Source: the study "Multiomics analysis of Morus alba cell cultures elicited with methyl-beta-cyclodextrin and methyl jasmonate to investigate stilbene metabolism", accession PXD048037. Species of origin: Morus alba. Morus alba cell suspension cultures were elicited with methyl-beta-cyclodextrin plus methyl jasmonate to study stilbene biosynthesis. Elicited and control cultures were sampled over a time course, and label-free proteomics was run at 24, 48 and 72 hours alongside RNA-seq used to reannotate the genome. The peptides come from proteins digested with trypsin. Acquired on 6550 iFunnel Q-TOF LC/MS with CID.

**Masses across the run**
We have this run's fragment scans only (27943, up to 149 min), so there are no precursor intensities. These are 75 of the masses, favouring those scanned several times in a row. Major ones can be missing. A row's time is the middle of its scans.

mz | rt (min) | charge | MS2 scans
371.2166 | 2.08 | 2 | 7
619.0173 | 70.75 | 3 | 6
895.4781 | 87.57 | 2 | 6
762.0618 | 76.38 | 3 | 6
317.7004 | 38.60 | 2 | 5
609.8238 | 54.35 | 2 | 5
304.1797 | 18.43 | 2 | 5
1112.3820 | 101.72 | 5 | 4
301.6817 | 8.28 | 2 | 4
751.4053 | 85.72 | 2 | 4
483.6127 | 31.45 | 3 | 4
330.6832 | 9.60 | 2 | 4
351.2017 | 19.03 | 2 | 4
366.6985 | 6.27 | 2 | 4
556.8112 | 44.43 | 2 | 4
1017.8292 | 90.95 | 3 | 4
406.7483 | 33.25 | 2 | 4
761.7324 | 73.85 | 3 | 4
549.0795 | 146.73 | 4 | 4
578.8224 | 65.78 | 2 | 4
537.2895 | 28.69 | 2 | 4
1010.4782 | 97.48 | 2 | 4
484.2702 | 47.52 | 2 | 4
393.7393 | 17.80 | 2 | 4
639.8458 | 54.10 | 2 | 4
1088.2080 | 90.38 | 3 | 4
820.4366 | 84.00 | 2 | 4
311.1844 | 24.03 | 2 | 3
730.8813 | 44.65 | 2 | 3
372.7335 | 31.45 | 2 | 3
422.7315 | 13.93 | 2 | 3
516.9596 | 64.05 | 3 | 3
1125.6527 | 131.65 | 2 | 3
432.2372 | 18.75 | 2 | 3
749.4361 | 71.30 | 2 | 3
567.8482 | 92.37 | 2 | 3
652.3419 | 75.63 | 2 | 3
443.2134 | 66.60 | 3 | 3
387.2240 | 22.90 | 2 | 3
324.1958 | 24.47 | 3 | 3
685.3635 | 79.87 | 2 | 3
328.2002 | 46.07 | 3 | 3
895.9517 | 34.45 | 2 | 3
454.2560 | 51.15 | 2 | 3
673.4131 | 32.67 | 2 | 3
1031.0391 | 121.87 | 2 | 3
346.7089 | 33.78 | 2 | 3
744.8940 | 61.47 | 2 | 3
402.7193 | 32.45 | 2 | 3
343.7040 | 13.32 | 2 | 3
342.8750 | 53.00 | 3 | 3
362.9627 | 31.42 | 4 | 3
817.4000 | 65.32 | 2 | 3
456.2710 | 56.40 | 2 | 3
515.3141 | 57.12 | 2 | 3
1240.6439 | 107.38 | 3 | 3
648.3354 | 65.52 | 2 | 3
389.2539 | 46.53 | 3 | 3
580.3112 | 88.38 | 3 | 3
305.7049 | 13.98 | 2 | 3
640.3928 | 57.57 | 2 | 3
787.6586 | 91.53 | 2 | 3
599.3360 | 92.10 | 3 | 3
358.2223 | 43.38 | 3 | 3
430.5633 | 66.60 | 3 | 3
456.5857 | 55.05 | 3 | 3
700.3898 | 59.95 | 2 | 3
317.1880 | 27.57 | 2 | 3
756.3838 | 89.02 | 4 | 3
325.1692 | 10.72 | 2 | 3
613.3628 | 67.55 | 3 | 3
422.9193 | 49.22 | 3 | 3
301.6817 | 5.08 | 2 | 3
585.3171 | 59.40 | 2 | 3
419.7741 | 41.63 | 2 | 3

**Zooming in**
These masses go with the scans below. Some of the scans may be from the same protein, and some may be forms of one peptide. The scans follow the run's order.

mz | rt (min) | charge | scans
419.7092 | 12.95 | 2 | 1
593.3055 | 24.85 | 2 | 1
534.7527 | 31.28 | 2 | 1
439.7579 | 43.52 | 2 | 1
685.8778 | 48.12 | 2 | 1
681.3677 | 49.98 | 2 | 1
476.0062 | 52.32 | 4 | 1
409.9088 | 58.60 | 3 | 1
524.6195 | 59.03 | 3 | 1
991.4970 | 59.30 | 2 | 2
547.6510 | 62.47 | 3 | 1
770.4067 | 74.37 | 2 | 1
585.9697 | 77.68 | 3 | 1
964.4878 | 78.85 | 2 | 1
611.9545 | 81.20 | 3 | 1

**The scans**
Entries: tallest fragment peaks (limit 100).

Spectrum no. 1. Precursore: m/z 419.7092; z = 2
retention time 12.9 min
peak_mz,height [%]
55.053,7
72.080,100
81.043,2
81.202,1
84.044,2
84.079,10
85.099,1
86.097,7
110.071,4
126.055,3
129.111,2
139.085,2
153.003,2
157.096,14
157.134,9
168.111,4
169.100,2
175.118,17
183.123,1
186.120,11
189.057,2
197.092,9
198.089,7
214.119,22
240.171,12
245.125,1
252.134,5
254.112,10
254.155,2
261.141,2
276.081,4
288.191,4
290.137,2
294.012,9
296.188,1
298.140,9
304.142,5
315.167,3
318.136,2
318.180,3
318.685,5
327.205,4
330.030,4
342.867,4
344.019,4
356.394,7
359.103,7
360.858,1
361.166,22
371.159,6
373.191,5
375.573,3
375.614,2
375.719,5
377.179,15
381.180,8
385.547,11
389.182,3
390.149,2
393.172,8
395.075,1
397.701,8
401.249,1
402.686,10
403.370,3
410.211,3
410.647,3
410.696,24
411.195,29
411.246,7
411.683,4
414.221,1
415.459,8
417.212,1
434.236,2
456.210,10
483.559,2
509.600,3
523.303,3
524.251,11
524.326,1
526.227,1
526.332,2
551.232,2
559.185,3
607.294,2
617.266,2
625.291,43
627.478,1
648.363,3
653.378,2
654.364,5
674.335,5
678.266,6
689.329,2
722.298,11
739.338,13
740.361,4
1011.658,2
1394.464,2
Peak annotations: 72.080 [imm. V]; 175.118 [y1]; 197.092 [b2-17]; 214.119 [b2]; 254.112 [y4-17^2]; 298.140 [b3-17]; 304.142 [y5-18^2]; 315.167 [b3]; 361.166 [y6-18^2]; 377.179 [y3]; 411.195 [precursor-17^2]; 524.251 [y4]; 625.291 [y5]; 739.338 [y6]
Candidate sequences: {"VNTFSDR": "95%"}
Protein: GBF-interacting protein 1 N-terminal domain-containing protein (L484_013447, W9QL32, Morus notabilis)

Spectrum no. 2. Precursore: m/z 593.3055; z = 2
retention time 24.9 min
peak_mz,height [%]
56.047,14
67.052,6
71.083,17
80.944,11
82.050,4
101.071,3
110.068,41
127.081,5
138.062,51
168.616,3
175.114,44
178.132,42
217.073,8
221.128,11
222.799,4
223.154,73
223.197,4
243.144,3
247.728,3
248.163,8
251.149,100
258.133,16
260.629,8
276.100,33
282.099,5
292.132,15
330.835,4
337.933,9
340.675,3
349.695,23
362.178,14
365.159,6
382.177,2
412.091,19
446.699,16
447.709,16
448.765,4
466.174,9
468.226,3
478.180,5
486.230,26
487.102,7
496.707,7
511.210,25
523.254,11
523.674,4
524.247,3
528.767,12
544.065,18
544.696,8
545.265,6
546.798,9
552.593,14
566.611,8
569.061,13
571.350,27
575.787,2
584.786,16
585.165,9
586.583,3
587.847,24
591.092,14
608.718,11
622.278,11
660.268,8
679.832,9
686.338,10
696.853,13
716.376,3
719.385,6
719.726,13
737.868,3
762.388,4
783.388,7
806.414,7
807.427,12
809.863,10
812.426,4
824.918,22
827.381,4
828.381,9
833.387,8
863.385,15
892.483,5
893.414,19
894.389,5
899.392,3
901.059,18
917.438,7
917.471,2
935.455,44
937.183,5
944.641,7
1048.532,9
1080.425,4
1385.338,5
Peak annotations: 101.071 [imm. Q]; 110.068 [imm. H]; 223.154 [a2]; 251.149 [b2]; 362.178 [b3-18]; 468.226 [y8^2]; 584.786 [precursor-17^2]; 719.385 [y6]; 806.414 [y7]; 827.381 [b7]; 917.438 [y8-18]; 935.455 [y8]; 1048.532 [y9]
Candidate sequences: {"HIESTQMALR": "80%"}
Protein: Uncharacterized RNA-binding protein (L484_018029, W9RRQ2, Morus notabilis), if the peptide is right

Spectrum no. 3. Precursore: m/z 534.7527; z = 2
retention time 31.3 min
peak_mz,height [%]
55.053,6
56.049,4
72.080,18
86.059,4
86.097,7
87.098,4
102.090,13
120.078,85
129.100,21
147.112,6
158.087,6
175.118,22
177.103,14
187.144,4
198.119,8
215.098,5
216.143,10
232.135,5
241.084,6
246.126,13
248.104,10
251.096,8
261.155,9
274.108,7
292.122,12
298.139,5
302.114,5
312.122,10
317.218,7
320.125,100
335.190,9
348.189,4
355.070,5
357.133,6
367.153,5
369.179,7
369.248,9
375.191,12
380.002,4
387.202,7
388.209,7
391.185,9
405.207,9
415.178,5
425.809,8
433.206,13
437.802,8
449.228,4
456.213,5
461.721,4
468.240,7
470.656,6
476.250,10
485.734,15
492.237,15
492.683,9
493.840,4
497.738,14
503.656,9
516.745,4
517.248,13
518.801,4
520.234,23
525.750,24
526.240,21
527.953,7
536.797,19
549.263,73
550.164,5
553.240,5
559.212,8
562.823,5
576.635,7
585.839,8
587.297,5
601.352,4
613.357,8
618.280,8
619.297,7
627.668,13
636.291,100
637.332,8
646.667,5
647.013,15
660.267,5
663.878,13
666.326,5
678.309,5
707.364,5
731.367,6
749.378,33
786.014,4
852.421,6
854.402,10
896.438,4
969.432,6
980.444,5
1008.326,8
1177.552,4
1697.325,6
Peak annotations: 86.097 [imm. L/I]; 120.078 [imm. F]; 175.118 [y1]; 292.122 [a3]; 302.114 [b3-18]; 320.125 [b3]; 348.189 [FLS internal]; 375.191 [y7^2]; 391.185 [y3]; 433.206 [b4]; 492.237 [y4]; 520.234 [b5]; 525.750 [precursor-18^2]; 526.240 [precursor-17^2]; 549.263 [y5]; 618.280 [y6-18]; 636.291 [y6]; 678.309 [b7]; 731.367 [y7-18]; 749.378 [y7]; 896.438 [y8]
Candidate sequences: {"GDFLSGTTDR": "99%"}
Protein: RNA-binding protein Nova-1 (L484_007994, W9QT90, Morus notabilis)

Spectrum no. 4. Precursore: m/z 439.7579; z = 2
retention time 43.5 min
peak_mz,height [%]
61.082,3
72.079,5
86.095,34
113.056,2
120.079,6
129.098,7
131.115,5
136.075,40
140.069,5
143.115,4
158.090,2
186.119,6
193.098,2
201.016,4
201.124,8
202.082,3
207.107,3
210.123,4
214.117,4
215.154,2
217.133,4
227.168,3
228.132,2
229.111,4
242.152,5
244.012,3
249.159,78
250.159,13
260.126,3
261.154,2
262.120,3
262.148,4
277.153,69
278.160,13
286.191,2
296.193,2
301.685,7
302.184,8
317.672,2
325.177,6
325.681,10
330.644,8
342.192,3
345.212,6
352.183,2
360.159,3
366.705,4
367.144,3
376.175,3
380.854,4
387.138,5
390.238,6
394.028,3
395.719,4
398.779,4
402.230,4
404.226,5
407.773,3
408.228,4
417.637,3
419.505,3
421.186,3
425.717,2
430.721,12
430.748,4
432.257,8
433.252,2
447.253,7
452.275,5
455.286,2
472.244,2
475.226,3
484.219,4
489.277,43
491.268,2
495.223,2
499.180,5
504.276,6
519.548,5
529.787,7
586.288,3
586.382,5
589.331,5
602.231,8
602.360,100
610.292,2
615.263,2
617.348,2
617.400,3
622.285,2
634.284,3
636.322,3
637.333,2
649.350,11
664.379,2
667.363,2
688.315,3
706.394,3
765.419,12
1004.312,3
Peak annotations: 86.095 [imm. L/I]; 136.075 [imm. Y]; 158.090 [y1-17]; 201.124 [LS internal]; 228.132 [IGG internal]; 249.159 [a2]; 262.148 [y2]; 277.153 [b2]; 301.685 [y6^2]; 390.238 [b3]; 430.748 [precursor-18^2]; 432.257 [y4]; 447.253 [b4]; 472.244 [y5-17]; 489.277 [y5]; 504.276 [b5]; 602.360 [y6]; 765.419 [y7]
Candidate sequences: {"LYIGGLSR": "99%"}
Protein: Uncharacterized RNA-binding protein (L484_018029, W9RRQ2, Morus notabilis)

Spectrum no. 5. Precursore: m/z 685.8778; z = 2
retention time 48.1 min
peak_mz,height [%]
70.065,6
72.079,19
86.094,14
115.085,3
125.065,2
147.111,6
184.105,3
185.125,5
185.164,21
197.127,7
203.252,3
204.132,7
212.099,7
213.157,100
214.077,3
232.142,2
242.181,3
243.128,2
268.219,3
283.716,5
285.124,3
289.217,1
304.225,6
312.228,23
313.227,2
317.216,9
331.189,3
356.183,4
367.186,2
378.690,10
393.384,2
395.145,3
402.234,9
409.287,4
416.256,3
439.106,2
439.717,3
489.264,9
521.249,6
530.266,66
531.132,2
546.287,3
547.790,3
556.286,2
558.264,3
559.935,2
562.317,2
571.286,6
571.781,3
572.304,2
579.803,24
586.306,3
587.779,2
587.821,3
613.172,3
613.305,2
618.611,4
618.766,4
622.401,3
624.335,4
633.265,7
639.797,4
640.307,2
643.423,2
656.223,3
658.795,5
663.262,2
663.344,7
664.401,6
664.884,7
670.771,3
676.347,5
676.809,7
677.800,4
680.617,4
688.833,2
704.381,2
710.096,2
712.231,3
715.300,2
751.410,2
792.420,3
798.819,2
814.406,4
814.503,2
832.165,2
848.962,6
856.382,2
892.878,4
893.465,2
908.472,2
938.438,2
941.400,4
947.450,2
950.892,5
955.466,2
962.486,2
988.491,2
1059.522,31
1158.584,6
Peak annotations: 70.065 [imm. P]; 72.079 [imm. V]; 86.094 [imm. L/I]; 147.111 [y1]; 185.164 [a2]; 197.127 [VP internal]; 204.132 [y2]; 213.157 [b2]; 312.228 [b3]; 317.216 [y3]; 409.287 [b4]; 530.266 [y11^2]; 571.286 [y12-17^2]; 579.803 [y12^2]; 704.381 [y7]; 962.486 [y10]; 1059.522 [y11]; 1158.584 [y12]
Candidate sequences: {"LVVPNGSC[Carbamidomethyl]GGIIGK": "99%"}
Protein: RNA-binding protein Nova-1 (L484_007994, W9QT90, Morus notabilis)

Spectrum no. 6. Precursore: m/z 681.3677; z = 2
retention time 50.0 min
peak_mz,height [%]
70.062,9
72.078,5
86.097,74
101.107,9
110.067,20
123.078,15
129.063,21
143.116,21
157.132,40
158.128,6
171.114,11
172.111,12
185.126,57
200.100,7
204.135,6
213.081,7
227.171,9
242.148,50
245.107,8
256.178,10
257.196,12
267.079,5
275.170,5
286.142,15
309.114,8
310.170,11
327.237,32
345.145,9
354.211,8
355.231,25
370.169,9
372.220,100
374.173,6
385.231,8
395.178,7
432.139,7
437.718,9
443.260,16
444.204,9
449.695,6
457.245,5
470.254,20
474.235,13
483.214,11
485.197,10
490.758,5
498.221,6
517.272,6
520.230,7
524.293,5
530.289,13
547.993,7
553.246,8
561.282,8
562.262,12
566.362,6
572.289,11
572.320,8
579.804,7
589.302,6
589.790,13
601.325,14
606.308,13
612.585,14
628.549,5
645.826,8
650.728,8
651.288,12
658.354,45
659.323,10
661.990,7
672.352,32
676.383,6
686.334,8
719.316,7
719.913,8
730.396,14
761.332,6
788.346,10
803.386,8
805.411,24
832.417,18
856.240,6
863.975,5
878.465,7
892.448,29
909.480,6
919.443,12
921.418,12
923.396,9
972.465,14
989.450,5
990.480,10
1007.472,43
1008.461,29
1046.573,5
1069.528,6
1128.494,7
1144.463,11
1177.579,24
Peak annotations: 70.062 [imm. P]; 86.097 [imm. L/I]; 101.107 [imm. K]; 129.063 [GA internal]; 157.132 [a2]; 185.126 [b2]; 204.135 [y2]; 242.148 [b3]; 275.170 [y3]; 327.237 [a4]; 354.211 [y4-18]; 355.231 [b4]; 372.220 [y4]; 437.718 [y10-18^2]; 443.260 [y5]; 470.254 [b5]; 530.289 [y6]; 589.302 [y13^2]; 601.325 [y7]; 645.826 [y14^2]; 658.354 [y8]; 672.352 [precursor-18^2]; 686.334 [b7-18]; 805.411 [y9]; 832.417 [b9]; 892.448 [y10]; 919.443 [b10]; 972.465 [b11-18]; 989.450 [y11-18]; 990.480 [b11]; 1007.472 [y11]; 1069.528 [b12-18]; 1177.579 [y13]
Candidate sequences: {"AIGIN[Deamidated]SFGASAPAGK": "90%"}
Protein: transketolase (L484_025582, W9RGS5, Morus notabilis)

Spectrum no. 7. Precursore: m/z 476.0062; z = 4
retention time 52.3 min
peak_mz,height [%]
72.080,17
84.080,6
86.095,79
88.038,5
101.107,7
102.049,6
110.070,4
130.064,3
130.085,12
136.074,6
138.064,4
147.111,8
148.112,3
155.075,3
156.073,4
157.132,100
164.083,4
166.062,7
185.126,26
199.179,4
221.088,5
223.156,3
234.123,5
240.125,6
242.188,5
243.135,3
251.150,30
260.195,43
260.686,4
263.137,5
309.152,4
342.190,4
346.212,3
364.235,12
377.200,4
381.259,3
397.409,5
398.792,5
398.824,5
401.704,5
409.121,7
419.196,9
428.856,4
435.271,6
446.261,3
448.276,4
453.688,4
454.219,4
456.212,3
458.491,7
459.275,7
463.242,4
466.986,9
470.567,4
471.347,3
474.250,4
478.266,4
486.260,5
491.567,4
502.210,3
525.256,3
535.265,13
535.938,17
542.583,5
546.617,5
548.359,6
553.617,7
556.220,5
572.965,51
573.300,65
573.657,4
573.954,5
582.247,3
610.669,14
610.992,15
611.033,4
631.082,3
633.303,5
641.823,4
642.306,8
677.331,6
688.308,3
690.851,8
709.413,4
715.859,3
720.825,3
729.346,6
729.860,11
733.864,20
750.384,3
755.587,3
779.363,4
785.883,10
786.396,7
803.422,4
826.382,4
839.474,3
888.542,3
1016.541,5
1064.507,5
Peak annotations: 72.080 [imm. V]; 84.080 [imm. K-17]; 86.095 [imm. L/I]; 88.038 [imm. D]; 101.107 [imm. K]; 110.070 [imm. H]; 130.085 [y1-17]; 136.074 [imm. Y]; 147.111 [y1]; 157.132 [a2]; 185.126 [b2]; 251.150 [LH internal]; 260.195 [y2]; 401.704 [y14^4]; 435.271 [b4]; 474.250 [y8^2]; 486.260 [y4-18]; 502.210 [KEED internal]; 535.265 [y14^3]; 548.359 [b5]; 572.965 [y15^3]; 573.300 [y15^3 isotope]; 610.669 [y16^3]; 633.303 [y5]; 641.823 [y11^2]; 677.331 [y12^2]; 690.851 [b13-17^2]; 733.864 [y13^2]; 839.474 [b8]
Candidate sequences: {"ALLHLAGYDSVKEEDLK": "99%"}
Protein: transketolase (L484_025582, W9RGS5, Morus notabilis)

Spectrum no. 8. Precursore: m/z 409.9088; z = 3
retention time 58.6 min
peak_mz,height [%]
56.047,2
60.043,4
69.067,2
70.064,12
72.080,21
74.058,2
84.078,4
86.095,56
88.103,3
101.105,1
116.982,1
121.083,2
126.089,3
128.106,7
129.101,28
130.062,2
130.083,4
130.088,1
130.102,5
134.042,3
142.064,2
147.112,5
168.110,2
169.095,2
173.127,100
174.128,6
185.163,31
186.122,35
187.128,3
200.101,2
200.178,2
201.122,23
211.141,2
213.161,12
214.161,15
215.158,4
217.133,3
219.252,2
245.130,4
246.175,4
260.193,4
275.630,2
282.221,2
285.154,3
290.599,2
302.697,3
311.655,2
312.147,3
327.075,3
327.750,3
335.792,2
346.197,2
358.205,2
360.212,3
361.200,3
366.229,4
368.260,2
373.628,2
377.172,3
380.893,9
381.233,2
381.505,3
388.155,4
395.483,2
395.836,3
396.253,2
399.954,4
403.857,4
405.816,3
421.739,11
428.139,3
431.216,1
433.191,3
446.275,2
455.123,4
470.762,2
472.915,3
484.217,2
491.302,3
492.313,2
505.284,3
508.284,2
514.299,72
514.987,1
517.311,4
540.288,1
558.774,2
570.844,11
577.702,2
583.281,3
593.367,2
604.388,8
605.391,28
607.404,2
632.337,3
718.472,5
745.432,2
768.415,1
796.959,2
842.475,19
Peak annotations: 70.064 [imm. P]; 86.095 [imm. L/I]; 129.101 [y1-18]; 130.088 [y1-17]; 147.112 [y1]; 173.127 [a2]; 174.128 [a2 isotope]; 186.122 [GK internal]; 201.122 [b2]; 211.141 [PL internal]; 260.193 [y2]; 380.893 [y10^3]; 421.739 [y7^2]; 446.275 [y3]; 514.299 [y9^2]; 517.311 [y4]; 570.844 [y10^2]; 583.281 [PLDAW internal]; 632.337 [y5]; 745.432 [y6]; 842.475 [y7]
Candidate sequences: {"SIGKPLDAWLK": "99%"}
Protein: UDP-glucose 6-dehydrogenase (L484_021004, W9R4P1, Morus notabilis)

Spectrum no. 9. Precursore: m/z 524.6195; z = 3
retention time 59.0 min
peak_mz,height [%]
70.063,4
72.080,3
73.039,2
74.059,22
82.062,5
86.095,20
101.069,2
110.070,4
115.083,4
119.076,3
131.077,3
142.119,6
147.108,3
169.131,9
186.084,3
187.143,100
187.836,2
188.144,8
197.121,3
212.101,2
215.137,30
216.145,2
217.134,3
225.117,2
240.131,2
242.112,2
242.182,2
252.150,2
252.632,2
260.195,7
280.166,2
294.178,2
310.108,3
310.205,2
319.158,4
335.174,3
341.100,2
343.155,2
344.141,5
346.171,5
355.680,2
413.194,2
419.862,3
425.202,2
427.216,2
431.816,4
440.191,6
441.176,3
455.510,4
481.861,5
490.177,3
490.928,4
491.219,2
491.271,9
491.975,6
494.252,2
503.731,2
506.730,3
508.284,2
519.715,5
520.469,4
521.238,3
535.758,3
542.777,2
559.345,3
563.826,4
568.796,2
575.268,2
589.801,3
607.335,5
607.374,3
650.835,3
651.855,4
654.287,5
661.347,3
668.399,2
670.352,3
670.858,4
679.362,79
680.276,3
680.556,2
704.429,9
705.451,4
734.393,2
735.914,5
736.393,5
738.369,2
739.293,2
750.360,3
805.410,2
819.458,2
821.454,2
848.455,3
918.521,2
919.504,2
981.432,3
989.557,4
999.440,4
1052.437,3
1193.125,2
Peak annotations: 70.063 [imm. P]; 72.080 [imm. V]; 74.059 [y1^2]; 86.095 [imm. L/I]; 110.070 [imm. H]; 187.143 [a2]; 215.137 [b2]; 242.182 [y2-18]; 260.195 [y2]; 346.171 [PFT internal]; 563.826 [y10^2]; 607.335 [y11^2]; 607.374 [y5]; 650.835 [y12^2]; 670.352 [y13-18^2]; 670.858 [y13-17^2]; 679.362 [y13^2]; 704.429 [y6]; 735.914 [y14^2]; 819.458 [y7]; 918.521 [y8]; 989.557 [y9]
Candidate sequences: {"TIGSSHAVDPFTVIK": "99%"}
Protein: Mitochondrial outer membrane protein porin 4 (L484_001184, W9T279, Morus notabilis)

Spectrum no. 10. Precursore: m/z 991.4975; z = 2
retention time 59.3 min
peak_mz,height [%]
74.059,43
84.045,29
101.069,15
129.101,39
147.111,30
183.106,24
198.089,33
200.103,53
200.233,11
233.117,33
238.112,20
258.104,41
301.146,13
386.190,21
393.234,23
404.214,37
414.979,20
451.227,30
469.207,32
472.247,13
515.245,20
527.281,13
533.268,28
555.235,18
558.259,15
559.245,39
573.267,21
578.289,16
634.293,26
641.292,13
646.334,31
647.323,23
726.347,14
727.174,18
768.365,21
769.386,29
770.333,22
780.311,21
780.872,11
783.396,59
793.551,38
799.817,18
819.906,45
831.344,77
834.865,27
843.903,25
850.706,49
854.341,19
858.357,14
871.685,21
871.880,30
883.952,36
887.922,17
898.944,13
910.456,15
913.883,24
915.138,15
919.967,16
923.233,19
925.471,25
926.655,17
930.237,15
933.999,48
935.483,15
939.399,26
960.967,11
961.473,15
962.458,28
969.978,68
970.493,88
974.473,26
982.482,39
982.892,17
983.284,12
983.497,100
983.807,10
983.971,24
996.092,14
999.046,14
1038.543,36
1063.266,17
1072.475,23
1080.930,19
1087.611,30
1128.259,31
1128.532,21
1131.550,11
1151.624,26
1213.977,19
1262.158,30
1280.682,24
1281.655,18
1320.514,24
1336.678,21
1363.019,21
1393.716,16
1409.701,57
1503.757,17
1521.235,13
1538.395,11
Peak annotations: 74.059 [imm. T]; 84.045 [imm. E-18]; 101.069 [imm. Q]; 129.101 [y1-18]; 147.111 [y1]; 198.089 [b2-18]; 301.146 [AQT internal]; 404.214 [y3]; 451.227 [AHLE internal]; 515.245 [y4-18]; 573.267 [b5]; 646.334 [y5]; 769.386 [y13^2]; 780.872 [b14-18^2]; 783.396 [y6]; 819.906 [y14^2]; 831.344 [b7]; 883.952 [y15^2]; 910.456 [y16-18^2]; 925.471 [y8]; 982.482 [precursor-18^2]; 1038.543 [y9]; 1128.532 [b10]; 1151.624 [y10]; 1280.682 [y11]; 1409.701 [y12]
Candidate sequences: {"[Carbamyl]-TAQTQEELLAAHLEQEK": "80%"}
Protein: Nascent polypeptide-associated complex subunit alpha-like protein (L484_002489, W9S3Y1, Morus notabilis), if the peptide is right

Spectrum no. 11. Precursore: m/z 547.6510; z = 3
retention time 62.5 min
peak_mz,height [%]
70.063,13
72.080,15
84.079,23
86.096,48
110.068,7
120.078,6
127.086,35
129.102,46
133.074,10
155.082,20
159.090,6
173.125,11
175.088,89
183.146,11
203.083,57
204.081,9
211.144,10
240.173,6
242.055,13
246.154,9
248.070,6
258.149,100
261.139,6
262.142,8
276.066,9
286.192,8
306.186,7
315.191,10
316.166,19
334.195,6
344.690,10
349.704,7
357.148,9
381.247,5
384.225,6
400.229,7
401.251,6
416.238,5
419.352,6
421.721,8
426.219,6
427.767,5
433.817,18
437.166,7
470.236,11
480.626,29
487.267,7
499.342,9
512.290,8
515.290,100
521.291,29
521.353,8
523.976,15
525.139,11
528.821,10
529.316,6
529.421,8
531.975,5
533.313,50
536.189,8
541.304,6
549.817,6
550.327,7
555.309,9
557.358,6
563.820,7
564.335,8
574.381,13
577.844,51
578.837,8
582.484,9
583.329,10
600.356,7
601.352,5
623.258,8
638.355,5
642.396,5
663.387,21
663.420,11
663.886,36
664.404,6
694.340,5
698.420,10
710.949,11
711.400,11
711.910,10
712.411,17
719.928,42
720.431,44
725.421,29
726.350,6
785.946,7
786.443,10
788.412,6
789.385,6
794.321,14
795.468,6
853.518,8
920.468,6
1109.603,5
Peak annotations: 70.063 [imm. P]; 72.080 [imm. V]; 84.079 [imm. K-17]; 86.096 [imm. L/I]; 127.086 [PG-28 internal]; 155.082 [PG internal]; 175.088 [a2]; 183.146 [PI-28 internal]; 203.083 [b2]; 211.144 [PI internal]; 258.149 [y5^2]; 316.166 [b3]; 400.229 [y4-18]; 470.236 [b4-17]; 487.267 [b4]; 512.290 [y10-18^2]; 515.290 [y5]; 521.291 [y10^2]; 529.316 [MLK[Carbamyl]L internal]; 555.309 [b10-17^2]; 563.820 [b10^2]; 577.844 [y11^2]; 583.329 [b5-17]; 600.356 [b5]; 663.387 [y12^2]; 719.928 [y13^2]; 720.431 [y13^2 isotope]; 725.421 [y7]; 788.412 [b7]; 853.518 [y8]; 1109.603 [b10-17]
Candidate sequences: {"AMLK[Carbamyl]LGMKPIPGVSR": "90%"}
Protein: Nascent polypeptide-associated complex subunit alpha-like protein (L484_002489, W9S3Y1, Morus notabilis)

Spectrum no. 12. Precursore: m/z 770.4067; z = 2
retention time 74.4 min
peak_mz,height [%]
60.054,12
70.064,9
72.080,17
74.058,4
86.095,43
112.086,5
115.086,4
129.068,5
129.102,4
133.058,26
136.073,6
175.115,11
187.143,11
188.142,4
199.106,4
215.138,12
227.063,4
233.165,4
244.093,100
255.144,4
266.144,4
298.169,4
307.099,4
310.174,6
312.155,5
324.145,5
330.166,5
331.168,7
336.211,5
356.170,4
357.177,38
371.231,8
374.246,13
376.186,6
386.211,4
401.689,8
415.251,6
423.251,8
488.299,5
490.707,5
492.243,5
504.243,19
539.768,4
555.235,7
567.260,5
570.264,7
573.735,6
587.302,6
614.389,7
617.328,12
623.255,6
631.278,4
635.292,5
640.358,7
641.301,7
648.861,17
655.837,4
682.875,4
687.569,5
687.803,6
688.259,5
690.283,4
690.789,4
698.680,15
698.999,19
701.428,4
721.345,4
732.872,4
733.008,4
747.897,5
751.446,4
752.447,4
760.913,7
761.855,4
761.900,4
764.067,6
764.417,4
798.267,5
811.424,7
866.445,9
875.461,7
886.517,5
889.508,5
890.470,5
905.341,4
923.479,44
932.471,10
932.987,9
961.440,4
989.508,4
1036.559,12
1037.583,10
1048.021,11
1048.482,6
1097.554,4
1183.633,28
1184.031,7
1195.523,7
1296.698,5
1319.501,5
Peak annotations: 86.095 [imm. L/I]; 129.102 [y1-18]; 136.073 [imm. Y]; 227.063 [b2-17]; 244.093 [b2]; 310.174 [y2]; 357.177 [b3]; 492.243 [NTIY internal]; 504.243 [b4]; 617.328 [b5]; 640.358 [y11-17^2]; 648.861 [y11^2]; 761.900 [precursor-17^2]; 866.445 [y7]; 923.479 [y8]; 1036.559 [y9]; 1183.633 [y10]; 1296.698 [y11]
Candidate sequences: {"DQIFIGDLNTIYK": "99%"}
Protein: Mitochondrial outer membrane protein porin 4 (L484_001184, W9T279, Morus notabilis)

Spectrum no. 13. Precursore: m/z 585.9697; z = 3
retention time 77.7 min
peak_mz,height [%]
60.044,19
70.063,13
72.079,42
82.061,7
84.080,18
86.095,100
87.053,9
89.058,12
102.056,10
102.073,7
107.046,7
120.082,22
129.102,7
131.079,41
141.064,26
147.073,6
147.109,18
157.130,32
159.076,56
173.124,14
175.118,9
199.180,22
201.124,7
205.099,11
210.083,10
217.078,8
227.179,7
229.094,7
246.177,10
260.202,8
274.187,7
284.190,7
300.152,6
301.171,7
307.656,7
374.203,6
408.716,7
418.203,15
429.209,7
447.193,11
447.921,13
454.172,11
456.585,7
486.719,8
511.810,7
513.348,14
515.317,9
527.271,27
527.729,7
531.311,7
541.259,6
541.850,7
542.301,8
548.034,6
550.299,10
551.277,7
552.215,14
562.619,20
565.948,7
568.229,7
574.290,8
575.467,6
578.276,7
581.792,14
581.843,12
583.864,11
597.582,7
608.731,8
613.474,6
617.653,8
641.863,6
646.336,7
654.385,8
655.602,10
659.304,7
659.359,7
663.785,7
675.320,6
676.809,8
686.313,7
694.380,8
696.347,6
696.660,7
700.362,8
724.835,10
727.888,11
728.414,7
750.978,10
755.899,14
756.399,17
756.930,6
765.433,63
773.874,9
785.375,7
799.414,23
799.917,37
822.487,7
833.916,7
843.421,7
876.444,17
Peak annotations: -
Candidate sequences: unassigned

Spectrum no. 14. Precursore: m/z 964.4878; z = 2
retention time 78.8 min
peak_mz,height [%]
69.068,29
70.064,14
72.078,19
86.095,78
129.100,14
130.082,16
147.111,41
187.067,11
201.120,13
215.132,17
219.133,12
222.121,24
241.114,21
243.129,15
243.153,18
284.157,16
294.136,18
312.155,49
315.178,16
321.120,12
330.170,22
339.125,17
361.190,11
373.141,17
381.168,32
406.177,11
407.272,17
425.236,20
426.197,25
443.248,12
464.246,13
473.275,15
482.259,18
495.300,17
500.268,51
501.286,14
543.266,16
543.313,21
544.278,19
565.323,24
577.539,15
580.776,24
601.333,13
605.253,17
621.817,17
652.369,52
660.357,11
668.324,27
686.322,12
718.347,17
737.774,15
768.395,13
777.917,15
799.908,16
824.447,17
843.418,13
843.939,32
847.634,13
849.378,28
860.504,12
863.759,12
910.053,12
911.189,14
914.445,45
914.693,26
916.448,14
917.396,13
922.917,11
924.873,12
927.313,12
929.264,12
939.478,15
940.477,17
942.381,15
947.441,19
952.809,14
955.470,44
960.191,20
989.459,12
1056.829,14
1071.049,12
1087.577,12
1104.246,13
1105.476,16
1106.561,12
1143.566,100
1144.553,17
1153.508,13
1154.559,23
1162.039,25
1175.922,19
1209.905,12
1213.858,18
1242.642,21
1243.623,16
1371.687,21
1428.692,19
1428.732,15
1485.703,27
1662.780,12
Peak annotations: 72.078 [imm. V]; 86.095 [imm. L/I]; 147.111 [y1]; 312.155 [b3-18]; 330.170 [b3]; 407.272 [y3]; 425.236 [b4-18]; 443.248 [b4]; 482.259 [b5-18]; 500.268 [b5]; 621.817 [y12^2]; 652.369 [y6]; 668.324 [b7-18]; 799.908 [y16^2]; 824.447 [y8]; 843.418 [y17^2]; 939.478 [y9]; 940.477 [y9 isotope]; 955.470 [precursor-18^2]; 1143.566 [y11]; 1242.642 [y12]; 1371.687 [y13]; 1428.692 [y14]; 1485.703 [y15]
Candidate sequences: {"ELSLGGEVGFDTASASFIK": "99%"}
Protein: Mitochondrial outer membrane protein porin 4 (L484_001184, W9T279, Morus notabilis)

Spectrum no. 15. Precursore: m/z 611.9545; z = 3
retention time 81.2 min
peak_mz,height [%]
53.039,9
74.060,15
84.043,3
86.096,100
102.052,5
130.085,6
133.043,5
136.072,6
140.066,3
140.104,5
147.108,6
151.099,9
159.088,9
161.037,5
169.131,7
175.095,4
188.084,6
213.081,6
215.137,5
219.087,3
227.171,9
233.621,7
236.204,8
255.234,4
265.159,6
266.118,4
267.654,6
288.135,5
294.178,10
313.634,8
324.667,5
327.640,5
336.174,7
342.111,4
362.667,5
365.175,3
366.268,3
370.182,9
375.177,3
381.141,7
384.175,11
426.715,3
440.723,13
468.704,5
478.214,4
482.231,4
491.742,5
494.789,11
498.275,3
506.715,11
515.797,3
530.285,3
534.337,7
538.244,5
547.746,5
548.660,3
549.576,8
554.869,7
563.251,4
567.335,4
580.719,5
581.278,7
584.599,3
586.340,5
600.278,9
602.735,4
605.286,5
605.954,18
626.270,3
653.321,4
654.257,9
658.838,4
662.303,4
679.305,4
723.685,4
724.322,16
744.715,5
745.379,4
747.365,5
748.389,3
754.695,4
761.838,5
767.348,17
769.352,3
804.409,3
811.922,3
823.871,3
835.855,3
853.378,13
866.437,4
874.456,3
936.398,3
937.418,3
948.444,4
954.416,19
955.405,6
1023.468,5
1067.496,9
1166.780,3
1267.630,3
Peak annotations: -
Candidate sequences: no reliable match

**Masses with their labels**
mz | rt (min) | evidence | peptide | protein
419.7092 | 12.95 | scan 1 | VNTFSDR | GBF-interacting protein 1 N-terminal domain-containing protein (W9QL32)
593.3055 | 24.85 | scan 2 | HIESTQMALR (uncertain) | Uncharacterized RNA-binding protein (W9RRQ2), if the peptide is right
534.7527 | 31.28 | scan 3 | GDFLSGTTDR | RNA-binding protein Nova-1 (W9QT90)
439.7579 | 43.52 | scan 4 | LYIGGLSR | Uncharacterized RNA-binding protein (W9RRQ2)
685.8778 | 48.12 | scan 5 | LVVPNGSC[Carbamidomethyl]GGIIGK | RNA-binding protein Nova-1 (W9QT90)
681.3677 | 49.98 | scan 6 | AIGIN[Deamidated]SFGASAPAGK | transketolase (W9RGS5)
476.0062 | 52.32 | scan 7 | ALLHLAGYDSVKEEDLK | transketolase (W9RGS5)
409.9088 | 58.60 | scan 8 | SIGKPLDAWLK | UDP-glucose 6-dehydrogenase (W9R4P1)
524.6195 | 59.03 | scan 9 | TIGSSHAVDPFTVIK | Mitochondrial outer membrane protein porin 4 (W9T279)
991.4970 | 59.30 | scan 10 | [Carbamyl]-TAQTQEELLAAHLEQEK (uncertain) | Nascent polypeptide-associated complex subunit alpha-like protein (W9S3Y1), if the peptide is right
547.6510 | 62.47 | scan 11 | AMLK[Carbamyl]LGMKPIPGVSR | Nascent polypeptide-associated complex subunit alpha-like protein (W9S3Y1)
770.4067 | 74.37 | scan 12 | DQIFIGDLNTIYK | Mitochondrial outer membrane protein porin 4 (W9T279)
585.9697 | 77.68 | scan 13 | unknown | -
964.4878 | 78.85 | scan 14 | ELSLGGEVGFDTASASFIK | Mitochondrial outer membrane protein porin 4 (W9T279)
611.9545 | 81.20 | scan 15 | unknown | -

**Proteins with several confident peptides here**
- Scans 3 and 5: 2 peptides of RNA-binding protein Nova-1 (L484_007994, W9QT90, Morus notabilis). These scans cover residues 140-153 and 308-317 of its 349 residues.
- Scans 6 and 7: 2 peptides of transketolase (L484_025582, W9RGS5, Morus notabilis). These scans cover residues 155-171 and 712-726 of its 746 residues.
- Scans 9, 12 and 14: 3 peptides of Mitochondrial outer membrane protein porin 4 (L484_001184, W9T279, Morus notabilis). These scans cover residues 121-133, 211-229 and 286-300 of its 348 residues.